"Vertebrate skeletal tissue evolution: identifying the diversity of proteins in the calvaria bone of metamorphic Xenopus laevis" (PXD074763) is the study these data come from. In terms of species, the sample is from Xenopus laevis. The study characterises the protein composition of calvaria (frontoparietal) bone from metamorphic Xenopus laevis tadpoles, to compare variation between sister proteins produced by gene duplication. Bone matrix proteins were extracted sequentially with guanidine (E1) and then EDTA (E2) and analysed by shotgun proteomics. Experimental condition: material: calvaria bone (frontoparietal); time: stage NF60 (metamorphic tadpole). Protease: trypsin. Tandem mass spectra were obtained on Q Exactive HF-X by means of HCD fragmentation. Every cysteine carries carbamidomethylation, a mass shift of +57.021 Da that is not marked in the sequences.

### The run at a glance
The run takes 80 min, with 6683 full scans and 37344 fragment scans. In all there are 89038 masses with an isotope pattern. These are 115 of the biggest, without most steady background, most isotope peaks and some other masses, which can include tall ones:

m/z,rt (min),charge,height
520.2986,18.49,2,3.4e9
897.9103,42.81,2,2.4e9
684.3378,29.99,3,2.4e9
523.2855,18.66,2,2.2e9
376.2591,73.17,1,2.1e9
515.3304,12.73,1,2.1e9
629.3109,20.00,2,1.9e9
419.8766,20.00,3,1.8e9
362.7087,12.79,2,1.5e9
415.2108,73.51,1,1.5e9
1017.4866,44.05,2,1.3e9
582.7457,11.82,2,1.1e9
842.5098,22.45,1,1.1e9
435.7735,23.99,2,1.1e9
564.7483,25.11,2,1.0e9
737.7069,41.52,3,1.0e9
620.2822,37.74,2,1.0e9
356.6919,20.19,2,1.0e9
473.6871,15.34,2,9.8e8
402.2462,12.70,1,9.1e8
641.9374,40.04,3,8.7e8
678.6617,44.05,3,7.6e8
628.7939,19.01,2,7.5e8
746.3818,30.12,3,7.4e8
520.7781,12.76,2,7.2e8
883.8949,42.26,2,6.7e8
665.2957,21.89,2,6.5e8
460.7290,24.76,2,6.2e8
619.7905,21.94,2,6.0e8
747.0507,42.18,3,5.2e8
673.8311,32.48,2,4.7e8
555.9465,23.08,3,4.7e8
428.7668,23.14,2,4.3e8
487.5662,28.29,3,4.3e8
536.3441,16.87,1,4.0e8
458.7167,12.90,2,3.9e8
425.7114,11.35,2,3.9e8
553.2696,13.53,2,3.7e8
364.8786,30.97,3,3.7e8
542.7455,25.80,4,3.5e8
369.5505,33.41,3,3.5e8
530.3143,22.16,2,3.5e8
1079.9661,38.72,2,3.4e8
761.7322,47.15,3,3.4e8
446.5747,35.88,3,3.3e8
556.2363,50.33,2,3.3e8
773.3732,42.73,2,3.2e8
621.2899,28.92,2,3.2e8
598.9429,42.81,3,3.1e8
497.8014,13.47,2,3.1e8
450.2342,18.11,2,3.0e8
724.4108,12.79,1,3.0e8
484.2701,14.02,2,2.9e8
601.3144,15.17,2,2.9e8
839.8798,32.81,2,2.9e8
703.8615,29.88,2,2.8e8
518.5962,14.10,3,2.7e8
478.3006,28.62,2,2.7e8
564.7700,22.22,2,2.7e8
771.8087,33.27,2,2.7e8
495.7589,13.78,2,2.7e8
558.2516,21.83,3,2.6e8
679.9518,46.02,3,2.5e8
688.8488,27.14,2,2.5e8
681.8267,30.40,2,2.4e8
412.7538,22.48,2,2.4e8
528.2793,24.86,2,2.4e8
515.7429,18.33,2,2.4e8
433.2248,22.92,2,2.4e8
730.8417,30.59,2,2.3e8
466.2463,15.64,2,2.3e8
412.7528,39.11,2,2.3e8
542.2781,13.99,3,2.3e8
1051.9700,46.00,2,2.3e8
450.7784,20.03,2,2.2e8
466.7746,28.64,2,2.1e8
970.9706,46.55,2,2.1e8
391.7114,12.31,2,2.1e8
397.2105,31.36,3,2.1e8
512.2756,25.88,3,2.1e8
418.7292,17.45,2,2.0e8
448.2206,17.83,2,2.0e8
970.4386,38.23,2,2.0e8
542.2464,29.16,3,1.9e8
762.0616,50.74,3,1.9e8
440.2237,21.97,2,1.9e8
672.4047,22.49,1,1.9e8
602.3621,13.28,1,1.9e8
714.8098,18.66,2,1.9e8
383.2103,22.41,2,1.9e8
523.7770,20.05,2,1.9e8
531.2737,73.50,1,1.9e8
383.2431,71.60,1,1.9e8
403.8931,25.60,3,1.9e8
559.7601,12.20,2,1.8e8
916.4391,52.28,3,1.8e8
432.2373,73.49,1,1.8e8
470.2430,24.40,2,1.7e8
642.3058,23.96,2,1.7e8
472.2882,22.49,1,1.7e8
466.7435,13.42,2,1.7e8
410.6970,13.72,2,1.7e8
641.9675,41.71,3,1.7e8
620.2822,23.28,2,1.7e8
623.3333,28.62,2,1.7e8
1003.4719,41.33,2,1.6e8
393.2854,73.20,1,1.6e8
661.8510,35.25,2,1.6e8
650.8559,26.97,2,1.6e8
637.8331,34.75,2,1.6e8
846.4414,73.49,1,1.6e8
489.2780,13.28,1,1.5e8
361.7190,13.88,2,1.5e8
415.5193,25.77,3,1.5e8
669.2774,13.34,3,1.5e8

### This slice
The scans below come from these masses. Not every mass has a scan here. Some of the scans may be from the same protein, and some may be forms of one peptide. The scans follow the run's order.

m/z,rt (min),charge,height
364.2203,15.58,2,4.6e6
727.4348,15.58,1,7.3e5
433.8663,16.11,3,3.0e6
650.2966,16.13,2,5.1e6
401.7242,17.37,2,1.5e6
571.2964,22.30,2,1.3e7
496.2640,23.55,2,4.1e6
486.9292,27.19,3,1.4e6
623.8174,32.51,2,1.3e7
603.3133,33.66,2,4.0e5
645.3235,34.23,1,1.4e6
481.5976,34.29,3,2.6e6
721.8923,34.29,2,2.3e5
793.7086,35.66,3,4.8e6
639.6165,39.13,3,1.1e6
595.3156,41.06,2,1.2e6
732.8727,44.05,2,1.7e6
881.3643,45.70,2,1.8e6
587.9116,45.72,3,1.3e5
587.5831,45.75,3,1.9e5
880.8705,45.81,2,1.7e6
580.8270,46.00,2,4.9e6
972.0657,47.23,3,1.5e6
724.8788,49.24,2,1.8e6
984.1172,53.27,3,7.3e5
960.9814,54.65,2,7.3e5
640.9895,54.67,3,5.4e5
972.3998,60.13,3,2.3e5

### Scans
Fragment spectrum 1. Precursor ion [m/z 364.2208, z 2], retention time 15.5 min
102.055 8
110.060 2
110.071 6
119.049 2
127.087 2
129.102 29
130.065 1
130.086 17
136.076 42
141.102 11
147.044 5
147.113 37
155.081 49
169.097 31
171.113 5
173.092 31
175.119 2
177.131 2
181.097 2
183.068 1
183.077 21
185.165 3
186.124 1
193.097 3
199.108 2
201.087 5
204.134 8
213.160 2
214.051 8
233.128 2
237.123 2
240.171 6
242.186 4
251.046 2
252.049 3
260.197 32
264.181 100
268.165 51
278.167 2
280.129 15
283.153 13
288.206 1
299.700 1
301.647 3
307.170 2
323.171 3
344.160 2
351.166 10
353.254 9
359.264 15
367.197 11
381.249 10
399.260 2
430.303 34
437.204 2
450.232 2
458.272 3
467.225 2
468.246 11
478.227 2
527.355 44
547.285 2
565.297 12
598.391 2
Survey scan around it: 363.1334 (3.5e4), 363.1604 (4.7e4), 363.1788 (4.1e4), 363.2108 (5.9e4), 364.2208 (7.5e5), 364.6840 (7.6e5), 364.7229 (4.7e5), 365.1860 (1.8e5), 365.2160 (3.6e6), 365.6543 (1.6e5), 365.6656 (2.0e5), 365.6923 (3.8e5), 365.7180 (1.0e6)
Call: EAPAVIK, 98%
Fragment matches:
  264.181 y5²⁺
  268.165 PAV internal
  527.355 y5
  147.113 y1
  430.303 y4
  260.197 y2
  173.092 a2
  169.097 AP internal
  129.102 y1-H2O
  183.077 b2-H2O
  130.086 y1-NH3
  280.129 b3-H2O
  359.264 y3
  468.246 b5
  141.102 AP-CO internal
  381.249 PAVI internal
  351.166 b4-H2O
  102.055 a1
  171.113 AV internal
  201.087 b2
  242.186 y2-H2O
  185.165 VI-CO internal
  213.160 VI internal
  598.391 y6
  450.232 b5-H2O
  299.700 y6²⁺

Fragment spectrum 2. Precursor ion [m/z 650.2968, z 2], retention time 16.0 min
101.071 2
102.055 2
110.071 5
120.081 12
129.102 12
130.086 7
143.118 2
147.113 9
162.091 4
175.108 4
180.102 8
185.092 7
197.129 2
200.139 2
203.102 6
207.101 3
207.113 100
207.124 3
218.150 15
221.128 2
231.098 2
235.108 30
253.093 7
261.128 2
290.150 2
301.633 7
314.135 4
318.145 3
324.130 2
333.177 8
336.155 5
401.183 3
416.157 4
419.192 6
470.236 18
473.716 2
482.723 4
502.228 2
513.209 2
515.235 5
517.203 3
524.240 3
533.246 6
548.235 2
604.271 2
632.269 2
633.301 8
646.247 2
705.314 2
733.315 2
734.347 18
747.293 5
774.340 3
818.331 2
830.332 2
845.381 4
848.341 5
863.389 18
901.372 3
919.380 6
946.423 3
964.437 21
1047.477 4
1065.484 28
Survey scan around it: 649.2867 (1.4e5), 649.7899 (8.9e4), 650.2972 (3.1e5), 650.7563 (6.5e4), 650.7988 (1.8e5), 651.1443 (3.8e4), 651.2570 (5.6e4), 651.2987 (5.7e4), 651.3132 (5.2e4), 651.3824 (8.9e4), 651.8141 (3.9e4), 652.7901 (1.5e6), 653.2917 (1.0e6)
Call: SFTTETYHDAK, 99%
Fragment matches:
  207.113 a2
  235.108 b2
  1065.484 y9
  964.437 y8
  734.347 y6
  863.389 y7
  470.236 y4
  218.150 y2
  120.081 imm F
  129.102 y1-H2O
  147.113 y1
  333.177 y3
  633.301 y5
  253.093 HD internal
  130.086 y1-NH3
  185.092 TT-H2O internal
  203.102 TT internal
  533.246 y9²⁺
  419.192 b4-H2O
  110.071 imm H
  336.155 b3
  845.381 y7-H2O
  175.108 TT-CO internal
  482.723 y8²⁺
  1047.477 y9-H2O
  416.157 YHD internal
  318.145 b3-H2O
  517.203 TYHD internal
  524.240 y9-H2O²⁺
  946.423 y8-H2O
  231.098 TE internal
  473.716 y8-H2O²⁺
  102.055 imm E
  548.235 b5-H2O
  324.130 HDA internal
  200.139 y2-H2O

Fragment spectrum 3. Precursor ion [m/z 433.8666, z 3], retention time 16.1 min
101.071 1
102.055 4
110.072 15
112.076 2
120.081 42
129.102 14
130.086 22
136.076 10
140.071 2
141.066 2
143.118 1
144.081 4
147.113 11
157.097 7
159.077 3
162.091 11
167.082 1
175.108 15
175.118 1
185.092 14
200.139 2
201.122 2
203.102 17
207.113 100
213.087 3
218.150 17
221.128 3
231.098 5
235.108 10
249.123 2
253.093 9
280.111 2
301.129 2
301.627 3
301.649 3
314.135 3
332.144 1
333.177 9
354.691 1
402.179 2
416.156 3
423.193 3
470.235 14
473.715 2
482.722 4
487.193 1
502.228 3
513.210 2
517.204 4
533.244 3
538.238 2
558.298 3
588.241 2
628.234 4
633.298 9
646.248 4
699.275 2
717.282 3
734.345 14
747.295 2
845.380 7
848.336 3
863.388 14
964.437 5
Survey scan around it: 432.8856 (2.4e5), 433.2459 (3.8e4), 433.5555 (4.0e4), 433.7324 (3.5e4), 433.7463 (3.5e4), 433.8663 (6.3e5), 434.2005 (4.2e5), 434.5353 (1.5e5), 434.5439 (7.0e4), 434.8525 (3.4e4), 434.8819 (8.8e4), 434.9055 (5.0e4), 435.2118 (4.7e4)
Same neutral mass as scan 2, in a different charge state and at about the same time. The peaks in common include scan 2's y3, y4, y5, y6, y7, y8, y8²⁺ and y9²⁺.
Call: SFTTETYHDAK, 99%
Fragment matches:
  207.113 a2
  120.081 imm F
  130.086 y1-NH3
  203.102 TT internal
  218.150 y2
  110.072 imm H
  175.108 TT-CO internal
  185.092 TT-H2O internal
  129.102 y1-H2O
  734.345 y6
  470.235 y4
  863.388 y7
  147.113 y1
  136.076 imm Y
  235.108 b2
  633.298 y5
  333.177 y3
  253.093 HD internal
  845.380 y7-H2O
  231.098 TE internal
  964.437 y8
  102.055 imm E
  517.204 TYHD internal
  482.722 y8²⁺
  423.193 y7-H2O²⁺
  221.128 FT-CO internal
  314.135 TTE-H2O internal
  416.156 YHD internal
  533.244 y9²⁺
  213.087 TE-H2O internal
  200.139 y2-H2O
  473.715 y8-H2O²⁺
  201.122 y2-NH3
  402.179 TYH internal
  301.129 YH internal
  249.123 FT internal
  332.144 TTE internal
  487.193 YHDA internal

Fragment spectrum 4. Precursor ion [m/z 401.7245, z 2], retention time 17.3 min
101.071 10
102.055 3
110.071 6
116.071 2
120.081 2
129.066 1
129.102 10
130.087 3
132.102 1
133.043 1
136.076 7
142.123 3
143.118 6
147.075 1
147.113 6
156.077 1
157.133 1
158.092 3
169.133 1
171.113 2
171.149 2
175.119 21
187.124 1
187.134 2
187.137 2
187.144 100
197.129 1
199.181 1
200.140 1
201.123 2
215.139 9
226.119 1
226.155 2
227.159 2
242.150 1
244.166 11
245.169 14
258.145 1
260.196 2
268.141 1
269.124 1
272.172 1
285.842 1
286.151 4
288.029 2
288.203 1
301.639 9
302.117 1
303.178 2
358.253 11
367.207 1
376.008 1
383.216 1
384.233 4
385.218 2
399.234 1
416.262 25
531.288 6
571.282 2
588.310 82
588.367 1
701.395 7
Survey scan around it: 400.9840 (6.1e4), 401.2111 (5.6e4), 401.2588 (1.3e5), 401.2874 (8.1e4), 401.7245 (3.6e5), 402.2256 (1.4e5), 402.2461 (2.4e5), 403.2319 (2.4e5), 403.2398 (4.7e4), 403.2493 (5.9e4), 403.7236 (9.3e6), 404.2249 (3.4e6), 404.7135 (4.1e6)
Call: TLGDIQR, 99%
Fragment matches:
  187.144 a2
  588.310 y5
  416.262 y3
  175.119 y1
  244.166 a3
  101.071 imm Q
  215.139 b2
  701.395 y6
  143.118 LG-CO internal
  531.288 y4
  286.151 y2-NH3
  158.092 y1-NH3
  171.113 LG internal
  571.282 y5-NH3
  303.178 y2
  399.234 y3-NH3
  242.150 IQ internal
  197.129 b2-H2O

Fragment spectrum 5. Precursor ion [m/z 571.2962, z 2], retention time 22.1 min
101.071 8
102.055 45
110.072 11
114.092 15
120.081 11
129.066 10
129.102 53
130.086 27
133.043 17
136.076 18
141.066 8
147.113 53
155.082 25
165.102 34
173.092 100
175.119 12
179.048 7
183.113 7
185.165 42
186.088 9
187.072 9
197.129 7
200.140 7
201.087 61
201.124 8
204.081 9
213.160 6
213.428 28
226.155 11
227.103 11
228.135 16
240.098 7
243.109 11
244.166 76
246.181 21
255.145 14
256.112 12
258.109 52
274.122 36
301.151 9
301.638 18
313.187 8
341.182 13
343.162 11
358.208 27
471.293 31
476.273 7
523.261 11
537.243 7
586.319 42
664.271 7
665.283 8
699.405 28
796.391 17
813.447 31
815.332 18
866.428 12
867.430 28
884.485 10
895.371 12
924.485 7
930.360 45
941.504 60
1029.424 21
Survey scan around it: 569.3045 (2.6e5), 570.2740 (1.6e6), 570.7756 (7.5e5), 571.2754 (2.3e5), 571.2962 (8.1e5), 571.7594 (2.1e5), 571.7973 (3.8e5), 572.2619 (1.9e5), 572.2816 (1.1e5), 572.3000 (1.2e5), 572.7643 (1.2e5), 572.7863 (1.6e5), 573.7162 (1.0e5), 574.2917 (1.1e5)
Call: AEGANLDLNPK, 99%
Fragment matches:
  173.092 a2
  244.166 y2
  201.087 b2
  941.504 y9
  147.113 y1
  129.102 y1-H2O
  258.109 b3
  102.055 imm E
  586.319 y5
  813.447 y7
  471.293 y4
  699.405 y6
  130.086 y1-NH3
  358.208 y3
  228.135 NL internal
  341.182 y3-NH3
  226.155 y2-H2O
  243.109 GAN internal
  343.162 NLD internal
  884.485 y8
  129.066 GA internal
  187.072 EG internal
  186.088 AN internal
  101.071 GA-CO internal
  240.098 b3-H2O
  200.140 NL-CO internal
  924.485 y9-NH3

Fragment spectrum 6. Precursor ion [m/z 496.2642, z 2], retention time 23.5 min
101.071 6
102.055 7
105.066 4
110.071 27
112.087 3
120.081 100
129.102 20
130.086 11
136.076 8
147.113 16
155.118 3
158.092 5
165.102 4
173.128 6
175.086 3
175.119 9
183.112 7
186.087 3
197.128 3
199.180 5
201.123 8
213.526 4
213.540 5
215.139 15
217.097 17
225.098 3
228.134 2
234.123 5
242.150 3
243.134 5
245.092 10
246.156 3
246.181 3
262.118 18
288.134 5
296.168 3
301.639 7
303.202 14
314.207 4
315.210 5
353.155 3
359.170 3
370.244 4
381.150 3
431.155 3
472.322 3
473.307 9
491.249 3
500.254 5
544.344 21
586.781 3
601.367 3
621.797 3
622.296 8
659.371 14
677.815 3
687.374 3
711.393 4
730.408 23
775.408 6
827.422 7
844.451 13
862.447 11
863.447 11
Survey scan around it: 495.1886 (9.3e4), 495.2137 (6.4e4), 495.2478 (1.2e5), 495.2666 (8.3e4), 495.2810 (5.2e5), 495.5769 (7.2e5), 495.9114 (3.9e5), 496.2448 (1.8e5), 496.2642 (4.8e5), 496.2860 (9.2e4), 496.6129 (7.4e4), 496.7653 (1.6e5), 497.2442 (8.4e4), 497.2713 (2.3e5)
Call: FNADAGIGVK, 99%
Fragment matches:
  120.081 imm F
  730.408 y8
  544.344 y6
  129.102 y1-H2O
  262.118 b2
  147.113 y1
  303.202 y3
  659.371 y7
  844.451 y9
  130.086 y1-NH3
  245.092 b2-NH3
  473.307 y5
  827.422 y9-NH3
  158.092 NA-CO internal
  234.123 a2
  431.155 b4-NH3
  186.087 NA internal
  242.150 AGI internal
  246.181 y2
  228.134 GIG internal

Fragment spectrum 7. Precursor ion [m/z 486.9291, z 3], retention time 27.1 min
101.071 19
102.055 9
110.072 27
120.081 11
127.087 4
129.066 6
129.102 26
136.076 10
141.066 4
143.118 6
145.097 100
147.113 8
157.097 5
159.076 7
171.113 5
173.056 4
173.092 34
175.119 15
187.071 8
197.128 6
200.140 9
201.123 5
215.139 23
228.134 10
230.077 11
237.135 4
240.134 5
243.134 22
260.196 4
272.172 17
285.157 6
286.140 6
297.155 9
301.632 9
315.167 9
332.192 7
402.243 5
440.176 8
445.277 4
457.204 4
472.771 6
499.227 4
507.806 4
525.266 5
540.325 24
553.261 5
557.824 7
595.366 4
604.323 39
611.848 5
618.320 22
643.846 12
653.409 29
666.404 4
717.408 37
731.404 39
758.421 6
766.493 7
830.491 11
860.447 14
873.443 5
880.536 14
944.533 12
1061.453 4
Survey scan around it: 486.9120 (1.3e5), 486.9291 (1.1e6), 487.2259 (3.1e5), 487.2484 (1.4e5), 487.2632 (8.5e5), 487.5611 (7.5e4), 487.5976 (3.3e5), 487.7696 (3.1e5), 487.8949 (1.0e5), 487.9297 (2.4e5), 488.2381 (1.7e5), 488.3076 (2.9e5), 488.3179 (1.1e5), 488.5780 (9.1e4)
Call: TAGDGLNILGM(+15.99)KPR, 99%
Fragment matches:
  145.097 a2
  604.323 y5
  717.408 y6
  173.092 b2
  653.409 y6-CH4SO
  540.325 y5-CH4SO
  272.172 y2
  175.119 y1
  880.536 y8-CH4SO
  643.846 y12²⁺
  944.533 y8
  230.077 GDG internal
  830.491 y7
  766.493 y7-CH4SO
  557.824 y10²⁺
  472.771 y8²⁺
  285.157 GLN internal
  286.140 DGL internal
  611.848 y12-CH4SO²⁺

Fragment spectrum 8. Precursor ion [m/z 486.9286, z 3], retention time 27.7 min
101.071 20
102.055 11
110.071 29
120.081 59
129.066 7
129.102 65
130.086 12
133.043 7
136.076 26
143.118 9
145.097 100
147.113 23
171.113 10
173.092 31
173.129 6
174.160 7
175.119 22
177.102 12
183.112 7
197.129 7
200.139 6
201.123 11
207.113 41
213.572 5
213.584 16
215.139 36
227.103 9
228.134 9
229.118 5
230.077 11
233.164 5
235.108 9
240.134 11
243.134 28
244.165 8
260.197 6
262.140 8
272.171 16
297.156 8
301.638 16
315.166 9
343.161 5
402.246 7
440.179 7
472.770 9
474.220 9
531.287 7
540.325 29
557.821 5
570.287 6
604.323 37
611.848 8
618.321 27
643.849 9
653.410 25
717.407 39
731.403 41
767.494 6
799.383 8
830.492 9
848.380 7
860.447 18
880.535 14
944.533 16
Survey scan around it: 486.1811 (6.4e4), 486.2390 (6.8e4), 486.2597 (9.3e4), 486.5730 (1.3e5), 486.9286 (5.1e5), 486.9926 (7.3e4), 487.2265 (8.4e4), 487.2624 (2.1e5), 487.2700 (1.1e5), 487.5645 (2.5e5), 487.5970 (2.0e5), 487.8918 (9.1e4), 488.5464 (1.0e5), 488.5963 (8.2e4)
The same precursor as scan 7. Recurring here: scan 7's y2, y5, y6, y7, y8, y8²⁺, y10²⁺ and y12²⁺.
Call: TAGDGLNILGM(+15.99)KPR, 99%
Fragment matches:
  145.097 a2
  717.407 y6
  604.323 y5
  173.092 b2
  540.325 y5-CH4SO
  653.410 y6-CH4SO
  175.119 y1
  272.171 y2
  944.533 y8
  880.535 y8-CH4SO
  230.077 GDG internal
  472.770 y8²⁺
  830.492 y7
  643.849 y12²⁺
  611.848 y12-CH4SO²⁺
  557.821 y10²⁺
  343.161 GDGL internal

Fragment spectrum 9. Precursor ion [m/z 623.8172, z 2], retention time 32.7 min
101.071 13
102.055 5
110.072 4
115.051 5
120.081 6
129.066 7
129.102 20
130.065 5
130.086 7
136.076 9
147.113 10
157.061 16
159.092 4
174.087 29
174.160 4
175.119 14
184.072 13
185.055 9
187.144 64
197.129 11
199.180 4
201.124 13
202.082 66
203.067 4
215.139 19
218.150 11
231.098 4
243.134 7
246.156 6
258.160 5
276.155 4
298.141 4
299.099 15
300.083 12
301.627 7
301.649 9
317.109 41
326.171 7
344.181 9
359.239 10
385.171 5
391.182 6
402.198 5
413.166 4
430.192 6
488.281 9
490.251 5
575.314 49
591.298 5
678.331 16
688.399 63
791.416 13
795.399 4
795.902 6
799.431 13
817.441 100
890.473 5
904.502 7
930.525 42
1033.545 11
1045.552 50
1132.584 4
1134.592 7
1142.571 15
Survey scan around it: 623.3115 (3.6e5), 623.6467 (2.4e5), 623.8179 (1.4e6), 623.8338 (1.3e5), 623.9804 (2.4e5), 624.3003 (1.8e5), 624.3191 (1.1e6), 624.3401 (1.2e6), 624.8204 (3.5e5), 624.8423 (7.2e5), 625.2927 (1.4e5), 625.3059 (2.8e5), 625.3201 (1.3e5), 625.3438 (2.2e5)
Call: NSDIELSEIAR, 99%
Fragment matches:
  817.441 y7
  202.082 b2
  688.399 y6
  1045.552 y9
  575.314 y5
  930.525 y8
  317.109 b3
  174.087 a2
  299.099 b3-H2O
  175.119 y1
  799.431 y7-H2O
  184.072 b2-H2O
  201.124 LS internal
  300.083 b3-NH3
  359.239 y3
  488.281 y4
  185.055 b2-NH3
  243.134 IE internal
  246.156 y2
  430.192 b4
  402.198 a4
  102.055 imm E
  413.166 b4-NH3
  1132.584 y10
  203.067 SD internal
Likely also present: ITELLSTVDEK [z=2] - y1 147.113, b2 215.139, y2 276.155, b3 344.181, y3 391.182, y4 490.251, y5 591.298, y6 678.331, y7 791.416, y8 904.502, y9 1033.545, y10 1134.592

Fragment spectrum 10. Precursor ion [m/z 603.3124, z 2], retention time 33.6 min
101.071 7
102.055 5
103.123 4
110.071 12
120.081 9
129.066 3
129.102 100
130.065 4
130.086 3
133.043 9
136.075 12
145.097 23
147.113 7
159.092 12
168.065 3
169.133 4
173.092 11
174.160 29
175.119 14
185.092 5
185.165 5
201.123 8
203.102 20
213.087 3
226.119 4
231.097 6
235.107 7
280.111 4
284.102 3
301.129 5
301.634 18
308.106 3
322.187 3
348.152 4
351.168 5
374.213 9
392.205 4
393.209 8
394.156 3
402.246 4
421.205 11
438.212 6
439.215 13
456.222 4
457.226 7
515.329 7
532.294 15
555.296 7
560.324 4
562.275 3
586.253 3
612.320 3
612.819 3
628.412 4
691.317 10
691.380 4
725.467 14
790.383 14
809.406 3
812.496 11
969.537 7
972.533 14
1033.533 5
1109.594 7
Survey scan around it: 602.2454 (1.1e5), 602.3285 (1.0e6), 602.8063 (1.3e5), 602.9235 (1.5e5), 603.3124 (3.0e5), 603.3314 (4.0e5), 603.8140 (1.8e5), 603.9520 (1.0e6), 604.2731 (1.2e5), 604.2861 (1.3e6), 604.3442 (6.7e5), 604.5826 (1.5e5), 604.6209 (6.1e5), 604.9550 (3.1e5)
Relative to scan 8, this peptide measures about 253.15 Da lighter. Recurring here: that scan's b2. Moved by the same mass: scan 8's y5 to 351.168 (y3 here), y8 to 691.380 (y6 here).
Call: TAGDGLNILGM(+15.99)K, 55%; other, 45%
Fragment matches:
  129.102 y1-H2O
  145.097 a2
  173.092 b2
  147.113 y1
  969.537 y10-CH4SO
  1033.533 y10
  351.168 y3
  691.380 y6
  130.086 y1-NH3

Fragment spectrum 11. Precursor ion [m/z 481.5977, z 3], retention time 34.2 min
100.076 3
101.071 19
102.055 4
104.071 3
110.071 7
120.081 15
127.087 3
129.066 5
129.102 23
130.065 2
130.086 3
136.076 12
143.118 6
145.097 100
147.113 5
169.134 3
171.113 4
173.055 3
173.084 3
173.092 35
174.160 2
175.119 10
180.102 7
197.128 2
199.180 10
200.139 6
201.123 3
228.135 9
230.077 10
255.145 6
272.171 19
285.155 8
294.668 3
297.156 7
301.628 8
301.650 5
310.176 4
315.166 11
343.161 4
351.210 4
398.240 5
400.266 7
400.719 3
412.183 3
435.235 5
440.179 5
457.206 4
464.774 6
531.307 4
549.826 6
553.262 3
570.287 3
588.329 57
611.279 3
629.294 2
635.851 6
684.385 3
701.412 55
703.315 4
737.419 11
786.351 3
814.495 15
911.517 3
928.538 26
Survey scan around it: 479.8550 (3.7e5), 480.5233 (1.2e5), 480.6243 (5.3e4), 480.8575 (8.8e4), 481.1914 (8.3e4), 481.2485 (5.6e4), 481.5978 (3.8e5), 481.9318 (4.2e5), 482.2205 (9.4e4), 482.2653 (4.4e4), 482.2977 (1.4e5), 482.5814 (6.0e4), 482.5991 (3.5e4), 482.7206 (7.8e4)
Compared with scan 8, the neutral mass is about 15.99 Da lighter. Shared peaks include scan 8's b2, y1 and y2. Shifted by that mass, divided by the ion's charge: scan 8's y5 to 588.329, y6 to 701.412, y7 to 814.495, y8 to 928.538, y8²⁺ to 464.774.
Call: TAGDGLNILGMKPR, 99%
Fragment matches:
  145.097 a2
  588.329 y5
  701.412 y6
  173.092 b2
  928.538 y8
  101.071 AG-CO internal
  272.171 y2
  814.495 y7
  230.077 GDG internal
  175.119 y1
  228.135 LN internal
  285.155 GLN internal
  400.266 y3
  200.139 LN-CO internal
  635.851 y12²⁺
  464.774 y8²⁺
  255.145 y2-NH3
  143.118 GL-CO internal
  549.826 y10²⁺
  129.066 AG internal
  398.240 GLNI internal
  531.307 y4
  343.161 GDGL internal
  351.210 y6²⁺
  171.113 GL internal
  611.279 b7-H2O
  911.517 y8-NH3
  173.055 GD internal
  294.668 y5²⁺
  684.385 y6-NH3
  629.294 b7

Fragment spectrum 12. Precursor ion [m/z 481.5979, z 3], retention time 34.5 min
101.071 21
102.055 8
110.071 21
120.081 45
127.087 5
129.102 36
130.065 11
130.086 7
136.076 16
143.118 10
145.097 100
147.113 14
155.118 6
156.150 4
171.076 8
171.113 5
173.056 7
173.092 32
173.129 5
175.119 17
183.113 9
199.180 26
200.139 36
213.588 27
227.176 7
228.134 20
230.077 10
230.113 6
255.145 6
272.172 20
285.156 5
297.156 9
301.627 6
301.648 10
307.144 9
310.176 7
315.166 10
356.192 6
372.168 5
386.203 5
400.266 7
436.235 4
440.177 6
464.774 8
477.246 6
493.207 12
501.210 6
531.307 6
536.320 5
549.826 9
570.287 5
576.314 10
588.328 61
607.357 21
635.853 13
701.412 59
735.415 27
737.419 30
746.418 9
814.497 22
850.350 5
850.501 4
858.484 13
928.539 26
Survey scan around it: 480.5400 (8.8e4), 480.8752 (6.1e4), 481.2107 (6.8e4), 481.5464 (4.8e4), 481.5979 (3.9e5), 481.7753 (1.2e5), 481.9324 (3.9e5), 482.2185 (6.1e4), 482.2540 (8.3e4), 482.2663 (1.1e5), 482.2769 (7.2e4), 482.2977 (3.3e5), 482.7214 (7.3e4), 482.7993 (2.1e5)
The same precursor as scan 11 and at about the same time. Shared peaks include that scan's y4, y5, y6, y7, y8, y8²⁺, y10²⁺ and y12²⁺.
Call: TAGDGLNILGMKPR, 99%
Fragment matches:
  145.097 a2
  588.328 y5
  701.412 y6
  173.092 b2
  928.539 y8
  814.497 y7
  272.172 y2
  175.119 y1
  635.853 y12²⁺
  230.077 GDG internal
  549.826 y10²⁺
  464.774 y8²⁺
  400.266 y3
  230.113 b3
  255.145 y2-NH3
  531.307 y4
  285.156 GLN internal

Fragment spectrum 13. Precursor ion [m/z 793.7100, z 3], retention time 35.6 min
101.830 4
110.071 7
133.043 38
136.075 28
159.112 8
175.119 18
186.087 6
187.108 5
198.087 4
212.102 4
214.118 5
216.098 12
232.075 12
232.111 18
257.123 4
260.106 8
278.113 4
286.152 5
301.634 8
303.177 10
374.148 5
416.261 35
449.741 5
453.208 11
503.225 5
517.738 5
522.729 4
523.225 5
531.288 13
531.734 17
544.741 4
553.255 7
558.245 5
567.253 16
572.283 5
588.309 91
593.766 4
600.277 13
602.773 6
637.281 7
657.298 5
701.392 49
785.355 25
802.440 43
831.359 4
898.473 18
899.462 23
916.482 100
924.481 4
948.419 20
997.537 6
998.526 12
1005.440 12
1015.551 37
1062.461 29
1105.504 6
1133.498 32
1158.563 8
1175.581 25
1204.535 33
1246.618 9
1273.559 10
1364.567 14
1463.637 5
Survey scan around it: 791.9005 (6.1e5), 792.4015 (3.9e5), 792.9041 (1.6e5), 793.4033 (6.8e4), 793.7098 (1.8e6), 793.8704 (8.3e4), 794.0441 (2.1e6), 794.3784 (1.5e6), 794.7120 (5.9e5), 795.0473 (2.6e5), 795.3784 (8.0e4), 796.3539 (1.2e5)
Compared with scan 4, this peptide measures about 1576.67 Da heavier. Shared peaks include that scan's y1, y2, y3, y4, y5 and y6.
Call: SVEHFGQYGGAACVNTLGDIQR, 99%
Fragment matches:
  916.482 y8
  588.309 y5
  701.392 y6
  802.440 y7
  133.043 imm C(cam)
  1015.551 y9
  416.261 y3
  1204.535 b12
  1133.498 b11
  1062.461 b10
  136.075 imm Y
  1175.581 y10
  785.355 b7
  899.462 y8-NH3
  948.419 b8
  232.111 CV-CO internal
  175.119 y1
  898.473 y8-H2O
  531.734 b10²⁺
  567.253 b11²⁺
  1364.567 b13
  600.277 b5
  531.288 y4
  998.526 y9-NH3
  232.075 AC internal
  216.098 NT internal
  1005.440 b9
  453.208 b4
  303.177 y2
  1246.618 y11
  1158.563 y10-NH3
  159.112 a2
  260.106 CV internal
  110.071 imm H
  997.537 y9-H2O
  602.773 b12²⁺
  1105.504 a11
  186.087 GQ internal
  572.283 a5
  657.298 b6
  449.741 y8-H2O²⁺
  214.118 VN internal
  523.225 b10-NH3²⁺
  286.152 y2-NH3
  503.225 b9²⁺
  558.245 b11-H2O²⁺
  187.108 b2
  374.148 CVN internal
  1463.637 b14
  198.087 NT-H2O internal
  257.123 GGAA internal
  593.766 b12-H2O²⁺
  278.113 YGG internal
  831.359 b16-NH3²⁺
  522.729 b10-H2O²⁺

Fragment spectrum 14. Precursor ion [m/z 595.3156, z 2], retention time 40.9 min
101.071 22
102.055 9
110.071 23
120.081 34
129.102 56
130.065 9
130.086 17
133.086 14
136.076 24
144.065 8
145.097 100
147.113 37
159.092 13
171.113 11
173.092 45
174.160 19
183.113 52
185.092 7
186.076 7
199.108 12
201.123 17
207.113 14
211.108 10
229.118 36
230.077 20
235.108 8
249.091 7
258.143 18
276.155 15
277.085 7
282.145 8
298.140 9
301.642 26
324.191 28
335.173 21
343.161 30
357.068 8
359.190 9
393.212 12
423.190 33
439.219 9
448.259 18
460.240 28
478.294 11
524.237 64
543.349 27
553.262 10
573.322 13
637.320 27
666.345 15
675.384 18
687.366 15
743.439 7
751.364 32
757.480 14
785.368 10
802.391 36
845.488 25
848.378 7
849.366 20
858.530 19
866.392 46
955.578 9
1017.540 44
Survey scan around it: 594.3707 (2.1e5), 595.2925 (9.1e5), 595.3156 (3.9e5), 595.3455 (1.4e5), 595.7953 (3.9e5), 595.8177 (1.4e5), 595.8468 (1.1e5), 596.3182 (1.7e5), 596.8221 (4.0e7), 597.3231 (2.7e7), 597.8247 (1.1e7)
Against scan 11, the neutral mass is about 253.15 Da lighter. The peaks in common include that scan's b2. Shifted by that mass: that scan's y3 to 147.113 (y1 here), y5 to 335.173 (y3 here), y6 to 448.259 (y4 here), y8 to 675.384 (y6 here).
Call: TAGDGLNILGMK, 99%
Fragment matches:
  145.097 a2
  129.102 y1-H2O
  173.092 b2
  1017.540 y10
  147.113 y1
  343.161 GDGL internal
  845.488 y8
  335.173 y3
  230.077 GDG internal
  448.259 y4
  675.384 y6
  130.086 y1-NH3

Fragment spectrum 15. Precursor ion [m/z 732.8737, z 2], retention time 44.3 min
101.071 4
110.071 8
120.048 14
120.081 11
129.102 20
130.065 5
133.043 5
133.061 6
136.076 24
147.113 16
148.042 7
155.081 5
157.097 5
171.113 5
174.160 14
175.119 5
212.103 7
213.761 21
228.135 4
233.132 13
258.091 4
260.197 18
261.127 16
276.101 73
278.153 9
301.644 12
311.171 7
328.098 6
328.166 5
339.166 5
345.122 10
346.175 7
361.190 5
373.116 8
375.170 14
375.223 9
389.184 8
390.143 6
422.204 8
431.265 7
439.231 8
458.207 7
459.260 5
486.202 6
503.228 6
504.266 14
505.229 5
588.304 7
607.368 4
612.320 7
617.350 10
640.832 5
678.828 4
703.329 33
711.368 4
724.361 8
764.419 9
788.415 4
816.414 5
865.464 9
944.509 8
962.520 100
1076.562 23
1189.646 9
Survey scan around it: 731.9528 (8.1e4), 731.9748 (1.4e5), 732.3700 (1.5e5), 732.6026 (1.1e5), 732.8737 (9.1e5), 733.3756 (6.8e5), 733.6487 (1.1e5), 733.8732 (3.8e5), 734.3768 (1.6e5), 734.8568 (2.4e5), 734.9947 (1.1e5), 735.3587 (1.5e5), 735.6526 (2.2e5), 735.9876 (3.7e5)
Call: GAM(+15.99)LNPTFIEDIK, 99%
Fragment matches:
  962.520 y8
  276.101 b3
  703.329 PTFIED internal
  1076.562 y9
  129.102 y1-H2O
  260.197 y2
  261.127 M(+15.99)L internal
  147.113 y1
  504.266 y4
  375.170 M(+15.99)LN internal
  233.132 M(+15.99)L-CO internal
  120.081 imm F
  617.350 y5
  1189.646 y10
  865.464 y7
  375.223 y3
  764.419 y6
  724.361 precursor-NH3²⁺
  389.184 b4
  439.231 b5-CH4SO
  944.509 y8-H2O
  212.103 b3-CH4SO
  588.304 PTFIE internal
  346.175 PTF internal
  486.202 b5-NH3
  503.228 b5
  459.260 PTFI internal
  328.166 PTF-H2O internal
  361.190 a4
  505.229 FIED internal
  101.071 a2
  228.135 LN internal
  258.091 b3-H2O

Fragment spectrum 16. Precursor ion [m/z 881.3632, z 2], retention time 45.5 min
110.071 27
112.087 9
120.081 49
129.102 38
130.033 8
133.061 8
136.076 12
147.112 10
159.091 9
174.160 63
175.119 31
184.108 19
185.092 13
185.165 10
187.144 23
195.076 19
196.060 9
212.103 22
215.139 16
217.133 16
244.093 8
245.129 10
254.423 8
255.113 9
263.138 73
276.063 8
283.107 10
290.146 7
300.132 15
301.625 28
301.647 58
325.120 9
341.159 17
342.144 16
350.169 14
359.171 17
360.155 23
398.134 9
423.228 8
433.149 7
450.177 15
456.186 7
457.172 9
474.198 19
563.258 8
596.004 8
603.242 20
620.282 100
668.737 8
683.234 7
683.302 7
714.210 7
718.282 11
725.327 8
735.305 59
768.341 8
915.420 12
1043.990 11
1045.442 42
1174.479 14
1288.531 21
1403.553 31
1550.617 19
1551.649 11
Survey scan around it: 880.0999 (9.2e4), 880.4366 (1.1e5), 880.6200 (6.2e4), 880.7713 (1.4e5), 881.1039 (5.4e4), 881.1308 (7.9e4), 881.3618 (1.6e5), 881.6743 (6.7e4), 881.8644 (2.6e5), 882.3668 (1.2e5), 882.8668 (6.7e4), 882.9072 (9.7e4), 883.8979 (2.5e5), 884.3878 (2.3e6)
Call: NPFDNEYFN(+0.98)GICDR, 99%
Fragment matches:
  620.282 y5
  735.305 y6
  120.081 imm F
  1045.442 y8
  175.119 y1
  1403.553 y11
  360.155 PFD internal
  212.103 b2
  1288.531 y10
  603.242 PFDNE internal
  184.108 a2
  195.076 b2-NH3
  1550.617 y12
  474.198 b4
  341.159 b3-H2O
  359.171 b3
  342.144 b3-NH3
  217.133 PF-CO internal
  450.177 y3
  1174.479 y9
  136.076 imm Y
  718.282 y6-NH3
  245.129 PF internal
  457.172 b4-NH3
  112.087 imm R-NH3
  563.258 y4
  276.063 CD internal
  244.093 NE internal
  433.149 y3-NH3
  290.146 y2
  456.186 b4-H2O

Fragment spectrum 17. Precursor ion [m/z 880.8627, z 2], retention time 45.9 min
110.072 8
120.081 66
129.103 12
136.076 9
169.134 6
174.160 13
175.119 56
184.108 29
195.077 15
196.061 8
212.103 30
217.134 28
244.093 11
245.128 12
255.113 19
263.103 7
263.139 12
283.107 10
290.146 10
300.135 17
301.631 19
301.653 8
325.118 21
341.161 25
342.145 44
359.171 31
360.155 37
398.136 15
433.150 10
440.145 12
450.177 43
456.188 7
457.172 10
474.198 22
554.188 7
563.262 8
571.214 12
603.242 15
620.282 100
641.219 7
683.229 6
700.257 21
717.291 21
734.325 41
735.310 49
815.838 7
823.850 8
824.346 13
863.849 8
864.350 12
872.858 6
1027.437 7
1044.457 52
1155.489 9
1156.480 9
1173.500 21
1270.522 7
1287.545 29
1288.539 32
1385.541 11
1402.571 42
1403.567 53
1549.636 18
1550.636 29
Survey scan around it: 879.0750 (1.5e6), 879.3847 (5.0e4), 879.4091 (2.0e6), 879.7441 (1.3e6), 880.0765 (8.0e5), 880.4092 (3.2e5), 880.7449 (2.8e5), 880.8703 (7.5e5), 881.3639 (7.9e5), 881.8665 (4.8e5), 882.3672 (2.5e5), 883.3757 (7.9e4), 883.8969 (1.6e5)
Relative to scan 16, this peptide measures about 1.00 Da lighter. The peaks in common include that scan's b2, b3, b4, y1, y2, y3, y4 and y5. Shifted by that mass: that scan's y8 to 1044.457, y9 to 1173.500, y10 to 1287.545, y11 to 1402.571, y12 to 1549.636.
Call: NPFDNEYFNGICDR, 90%
Fragment matches:
  620.282 y5
  120.081 imm F
  175.119 y1
  1403.567 y11 isotope
  1044.457 y8
  342.145 b3-NH3
  450.177 y3
  1402.571 y11
  734.325 y6
  360.155 PFD internal
  1288.539 y10 isotope
  359.171 b3
  212.103 b2
  1287.545 y10
  1550.636 y12 isotope
  184.108 a2
  217.134 PF-CO internal
  341.161 b3-H2O
  474.198 b4
  700.257 b6-NH3
  717.291 b6
  1173.500 y9
  1549.636 y12
  195.077 b2-NH3
  603.242 PFDNE internal
  824.346 y13²⁺ isotope
  571.214 b5-NH3
  245.128 PF internal
  1385.541 y11-NH3
  244.093 NE internal
  433.150 y3-NH3
  290.146 y2
  457.172 b4-NH3
  136.076 imm Y
  1156.480 y9-NH3
  1155.489 y9-H2O
  563.262 y4
  823.850 y13²⁺
  1270.522 y10-NH3
  263.103 FD internal
  1027.437 y8-NH3
  456.188 b4-H2O

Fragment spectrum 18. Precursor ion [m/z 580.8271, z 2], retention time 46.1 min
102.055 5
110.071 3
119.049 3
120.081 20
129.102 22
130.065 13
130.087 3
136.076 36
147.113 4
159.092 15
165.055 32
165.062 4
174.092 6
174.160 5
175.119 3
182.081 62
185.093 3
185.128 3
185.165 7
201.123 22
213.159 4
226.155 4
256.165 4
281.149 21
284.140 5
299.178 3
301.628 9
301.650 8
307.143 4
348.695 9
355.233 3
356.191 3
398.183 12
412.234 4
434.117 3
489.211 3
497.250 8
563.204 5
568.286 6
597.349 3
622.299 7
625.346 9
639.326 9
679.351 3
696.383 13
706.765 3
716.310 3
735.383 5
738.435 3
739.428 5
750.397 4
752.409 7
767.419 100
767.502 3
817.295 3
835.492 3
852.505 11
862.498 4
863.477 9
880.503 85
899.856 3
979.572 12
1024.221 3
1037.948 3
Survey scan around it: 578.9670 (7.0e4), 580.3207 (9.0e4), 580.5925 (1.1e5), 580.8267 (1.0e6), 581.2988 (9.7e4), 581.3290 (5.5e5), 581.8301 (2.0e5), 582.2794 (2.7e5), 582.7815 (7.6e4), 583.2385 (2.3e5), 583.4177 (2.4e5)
Call: KPWNVAALVY, 99%
Fragment matches:
  767.419 b7
  880.503 b8
  182.081 y1
  136.076 imm Y
  281.149 y2
  159.092 imm W
  696.383 b6
  398.183 PWN internal
  979.572 b9
  852.505 a8
  863.477 b8-NH3
  348.695 b6²⁺
  625.346 b5
  639.326 PWNVAA internal
  497.250 PWNV internal
  185.165 LV-CO internal
  568.286 PWNVA internal
  739.428 a7
  284.140 PW internal
  412.234 b3
  862.498 b8-H2O
  226.155 b2
  213.159 LV internal
  256.165 AAL internal
  750.397 b7-NH3
  679.351 b6-NH3
  356.191 NVAA internal
  355.233 VAAL internal
  597.349 a5
  185.128 AL internal

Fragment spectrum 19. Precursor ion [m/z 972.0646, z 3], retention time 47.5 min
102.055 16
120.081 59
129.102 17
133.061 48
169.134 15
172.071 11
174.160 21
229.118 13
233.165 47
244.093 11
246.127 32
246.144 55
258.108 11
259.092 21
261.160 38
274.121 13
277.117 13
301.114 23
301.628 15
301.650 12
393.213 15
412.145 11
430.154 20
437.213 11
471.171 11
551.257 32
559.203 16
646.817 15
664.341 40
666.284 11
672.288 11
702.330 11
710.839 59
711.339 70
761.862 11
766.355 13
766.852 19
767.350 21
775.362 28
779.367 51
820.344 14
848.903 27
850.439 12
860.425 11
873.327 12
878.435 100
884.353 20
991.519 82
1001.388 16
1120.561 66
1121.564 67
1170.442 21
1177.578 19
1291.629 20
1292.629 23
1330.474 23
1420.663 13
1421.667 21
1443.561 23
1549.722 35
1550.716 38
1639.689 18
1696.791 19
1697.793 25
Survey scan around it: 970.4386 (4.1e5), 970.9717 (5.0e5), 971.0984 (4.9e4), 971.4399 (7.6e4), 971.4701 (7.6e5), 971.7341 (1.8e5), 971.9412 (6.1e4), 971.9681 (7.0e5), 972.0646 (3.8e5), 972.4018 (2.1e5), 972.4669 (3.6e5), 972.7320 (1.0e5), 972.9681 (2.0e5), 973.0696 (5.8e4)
Call: CIPEEDCLEQPVLCGNDFECESGR with an M+1 precursor, 90%
Fragment matches:
  120.081 imm F
  246.127 a2
  1443.561 y12
  1330.474 y11
  1170.442 y10
  884.353 y7
  1639.689 y14
  102.055 imm E
  820.344 y14²⁺
  274.121 b2

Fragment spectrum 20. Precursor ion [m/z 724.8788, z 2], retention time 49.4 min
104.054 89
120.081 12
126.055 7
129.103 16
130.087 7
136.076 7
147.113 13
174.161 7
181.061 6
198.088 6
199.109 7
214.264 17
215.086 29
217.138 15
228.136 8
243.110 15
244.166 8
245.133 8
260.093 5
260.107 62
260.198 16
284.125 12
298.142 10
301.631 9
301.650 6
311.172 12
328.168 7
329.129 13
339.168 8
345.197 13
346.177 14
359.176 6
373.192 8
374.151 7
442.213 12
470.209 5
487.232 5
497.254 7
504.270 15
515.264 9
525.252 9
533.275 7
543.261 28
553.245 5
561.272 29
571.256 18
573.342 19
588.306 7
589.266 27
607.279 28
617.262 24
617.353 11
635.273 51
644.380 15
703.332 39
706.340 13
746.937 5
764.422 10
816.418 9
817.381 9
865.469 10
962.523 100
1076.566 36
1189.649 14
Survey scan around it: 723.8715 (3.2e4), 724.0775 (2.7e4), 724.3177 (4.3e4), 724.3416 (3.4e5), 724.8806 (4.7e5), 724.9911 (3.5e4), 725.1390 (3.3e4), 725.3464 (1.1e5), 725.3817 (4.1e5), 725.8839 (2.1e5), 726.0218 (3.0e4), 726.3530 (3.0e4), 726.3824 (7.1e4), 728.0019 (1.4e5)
Compared with scan 15, this peptide measures about 15.99 Da lighter. The peaks in common include scan 15's y2, y4, y5, y6, y7, y8, y9 and y10. Shifted by that mass: scan 15's b3 to 260.107, b4 to 373.192, b5 to 487.232.
Call: GAMLNPTFIEDIK, 99%
Fragment matches:
  962.523 y8
  104.054 imm M
  260.107 b3
  703.332 PTFIED internal
  1076.566 y9
  129.103 y1-H2O
  260.198 y2
  504.270 y4
  1189.649 y10
  346.177 PTF internal
  147.113 y1
  345.197 a4
  120.081 imm F
  617.353 y5
  764.422 y6
  865.469 y7
  373.192 b4
  328.168 PTF-H2O internal
  588.306 PTFIE internal
  130.087 y1-NH3
  359.176 MLN internal
  487.232 b5
  470.209 b5-NH3

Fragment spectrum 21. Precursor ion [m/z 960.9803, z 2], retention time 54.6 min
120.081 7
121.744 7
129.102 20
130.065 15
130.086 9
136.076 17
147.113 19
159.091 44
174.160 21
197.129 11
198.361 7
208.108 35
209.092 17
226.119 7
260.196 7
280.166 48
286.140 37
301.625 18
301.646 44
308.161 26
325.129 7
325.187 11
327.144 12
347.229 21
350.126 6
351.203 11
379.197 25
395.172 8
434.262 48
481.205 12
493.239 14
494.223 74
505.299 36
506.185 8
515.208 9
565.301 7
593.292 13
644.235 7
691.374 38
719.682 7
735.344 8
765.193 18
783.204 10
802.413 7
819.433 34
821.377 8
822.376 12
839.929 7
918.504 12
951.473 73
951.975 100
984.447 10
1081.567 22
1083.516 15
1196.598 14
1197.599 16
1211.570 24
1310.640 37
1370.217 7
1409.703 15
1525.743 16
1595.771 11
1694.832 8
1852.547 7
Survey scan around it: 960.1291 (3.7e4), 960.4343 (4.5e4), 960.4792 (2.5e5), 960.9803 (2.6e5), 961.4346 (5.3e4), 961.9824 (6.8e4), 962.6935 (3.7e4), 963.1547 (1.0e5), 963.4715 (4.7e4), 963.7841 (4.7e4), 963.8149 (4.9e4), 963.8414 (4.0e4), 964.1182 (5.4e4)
Call: QPVADVNDYVQWASSLK with an M+1 precursor, 99%
Fragment matches:
  951.975 precursor-NH3²⁺
  494.223 b5-NH3
  951.473 precursor-H2O²⁺
  434.262 y4
  159.091 imm W
  691.374 y6
  286.140 VAD internal
  1310.640 y11
  505.299 y5
  208.108 b2-H2O
  819.433 y7
  308.161 b3-NH3
  379.197 b4-NH3
  1211.570 b11-H2O
  1081.567 y9
  347.229 y3
  129.102 y1-H2O
  147.113 y1
  209.092 b2-NH3
  136.076 imm Y
  1197.599 y10 isotope
  1083.516 b10-H2O
  1409.703 y12
  1196.598 y10
  493.239 b5-H2O
  593.292 b6-NH3
  822.376 b8-H2O isotope
  918.504 y8
  325.187 b3
  1595.771 y14
  197.129 PV internal
  984.447 b9-H2O
  130.086 y1-NH3
  821.377 b8-H2O
  1694.832 y15
  802.413 y7-NH3
  226.119 b2
  260.196 y2

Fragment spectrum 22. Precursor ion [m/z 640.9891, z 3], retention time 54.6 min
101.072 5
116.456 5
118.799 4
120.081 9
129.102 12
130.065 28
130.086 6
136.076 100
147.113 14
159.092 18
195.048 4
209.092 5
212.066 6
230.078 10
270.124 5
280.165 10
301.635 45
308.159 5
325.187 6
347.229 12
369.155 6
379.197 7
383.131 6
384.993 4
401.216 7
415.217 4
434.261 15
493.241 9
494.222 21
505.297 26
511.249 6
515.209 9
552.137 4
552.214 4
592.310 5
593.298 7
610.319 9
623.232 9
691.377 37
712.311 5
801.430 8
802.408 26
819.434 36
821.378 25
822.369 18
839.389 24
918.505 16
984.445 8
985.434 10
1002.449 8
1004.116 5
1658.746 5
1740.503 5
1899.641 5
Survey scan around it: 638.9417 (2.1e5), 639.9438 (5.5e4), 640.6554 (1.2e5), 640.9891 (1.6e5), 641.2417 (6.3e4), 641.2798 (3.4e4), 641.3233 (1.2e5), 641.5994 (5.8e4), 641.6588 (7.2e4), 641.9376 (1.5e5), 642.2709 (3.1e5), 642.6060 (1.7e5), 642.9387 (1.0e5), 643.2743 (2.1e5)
Call: QPVADVNDYVQWASSLK with an M+1 precursor, 99%
Fragment matches:
  136.076 imm Y
  691.377 y6
  819.434 y7
  802.408 y7-NH3
  505.297 y5
  821.378 b8-H2O
  839.389 b8
  494.222 b5-NH3
  822.369 b8-NH3
  159.092 imm W
  918.505 y8
  434.261 y4
  147.113 y1
  129.102 y1-H2O
  347.229 y3
  230.078 ND internal
  985.434 b9-NH3
  493.241 b5-H2O
  610.319 b6
  801.430 y7-H2O
  1002.449 b9
  984.445 b9-H2O
  401.216 y7-H2O²⁺
  593.298 b6-NH3
  379.197 b4-NH3
  325.187 b3
  130.086 y1-NH3
  511.249 b5
  592.310 b6-H2O
  308.159 b3-NH3
  101.072 a1
  209.092 b2-NH3

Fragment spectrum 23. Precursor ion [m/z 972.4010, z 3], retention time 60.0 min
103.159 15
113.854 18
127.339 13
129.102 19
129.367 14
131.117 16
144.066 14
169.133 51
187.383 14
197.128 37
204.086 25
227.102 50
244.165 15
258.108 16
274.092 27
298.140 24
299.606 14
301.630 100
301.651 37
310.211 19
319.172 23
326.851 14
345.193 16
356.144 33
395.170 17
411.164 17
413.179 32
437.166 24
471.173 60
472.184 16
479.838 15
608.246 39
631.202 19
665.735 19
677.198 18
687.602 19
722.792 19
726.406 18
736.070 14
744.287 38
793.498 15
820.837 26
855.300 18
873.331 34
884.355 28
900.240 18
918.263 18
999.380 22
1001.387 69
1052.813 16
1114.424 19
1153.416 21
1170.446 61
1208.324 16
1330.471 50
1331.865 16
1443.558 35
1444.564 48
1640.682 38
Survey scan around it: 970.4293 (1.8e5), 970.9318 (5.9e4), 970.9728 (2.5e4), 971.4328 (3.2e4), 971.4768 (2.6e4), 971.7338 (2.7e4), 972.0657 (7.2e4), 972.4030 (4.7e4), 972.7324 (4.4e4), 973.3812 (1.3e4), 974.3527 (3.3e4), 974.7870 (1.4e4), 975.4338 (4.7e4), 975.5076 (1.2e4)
Call: CIPEEDCLEQPVLCGNDFECESGR with an M+2 precursor, 90%
Fragment matches:
  1170.446 y10
  471.173 PEED internal
  1330.471 y11
  1444.564 y12 isotope
  608.246 y5
  744.287 b6
  1443.558 y12
  356.144 PEE internal
  884.355 y7
  319.172 y3
  999.380 y8
  1153.416 y10-NH3
  310.211 PVL internal
  631.202 PEEDC internal
  665.735 y11²⁺

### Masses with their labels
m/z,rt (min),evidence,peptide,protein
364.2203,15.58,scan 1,EAPAVIK,c9.L
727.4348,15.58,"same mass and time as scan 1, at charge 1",EAPAVIK,c9.L
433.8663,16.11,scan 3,SFTTETYHDAK,c9.L
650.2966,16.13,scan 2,SFTTETYHDAK,c9.L
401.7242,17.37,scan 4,TLGDIQR,c9.L
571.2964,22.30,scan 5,AEGANLDLNPK,c9.L
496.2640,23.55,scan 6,FNADAGIGVK,c9.L
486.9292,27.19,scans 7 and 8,TAGDGLNILGM(+15.99)KPR,c9.L
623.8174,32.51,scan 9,NSDIELSEIAR,c9.L
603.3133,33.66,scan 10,TAGDGLNILGM(+15.99)K (uncertain),"c9.L, if the peptide is right"
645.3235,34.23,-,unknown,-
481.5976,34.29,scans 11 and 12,TAGDGLNILGMKPR,c9.L
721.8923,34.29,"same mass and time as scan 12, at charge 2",TAGDGLNILGMKPR,c9.L
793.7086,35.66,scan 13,SVEHFGQYGGAACVNTLGDIQR,c9.L
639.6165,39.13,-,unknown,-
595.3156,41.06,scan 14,TAGDGLNILGMK,c9.L
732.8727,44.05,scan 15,GAM(+15.99)LNPTFIEDIK,c9.L
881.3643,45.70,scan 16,NPFDNEYFN(+0.98)GICDR,c9.L
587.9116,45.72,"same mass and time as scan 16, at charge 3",NPFDNEYFN(+0.98)GICDR,c9.L
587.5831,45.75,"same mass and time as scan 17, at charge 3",NPFDNEYFNGICDR,c9.L
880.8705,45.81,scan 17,NPFDNEYFNGICDR,c9.L
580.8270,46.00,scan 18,KPWNVAALVY,c9.L
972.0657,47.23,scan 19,CIPEEDCLEQPVLCGNDFECESGR with an M+1 precursor,c9.L
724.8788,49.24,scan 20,GAMLNPTFIEDIK,c9.L
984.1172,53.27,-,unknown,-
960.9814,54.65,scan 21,QPVADVNDYVQWASSLK with an M+1 precursor,c9.L
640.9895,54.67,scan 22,QPVADVNDYVQWASSLK with an M+1 precursor,c9.L
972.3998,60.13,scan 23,CIPEEDCLEQPVLCGNDFECESGR with an M+2 precursor,c9.L

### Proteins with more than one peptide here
- Scans 1, 2, 3, 4, 5, 6, 7, 8, 9, 11, 12, 13, 14, 15, 16, 17, 18, 19, 20, 21, 22 and 23: 14 peptides of Complement component C9 (c9.L, A0A8J1N0U6). These scans cover residues 121-166, 199-223, 225-238, 248-257, 264-274, 352-364, 423-443 and 494-517 of its 649 residues. Scan 10 may belong here too.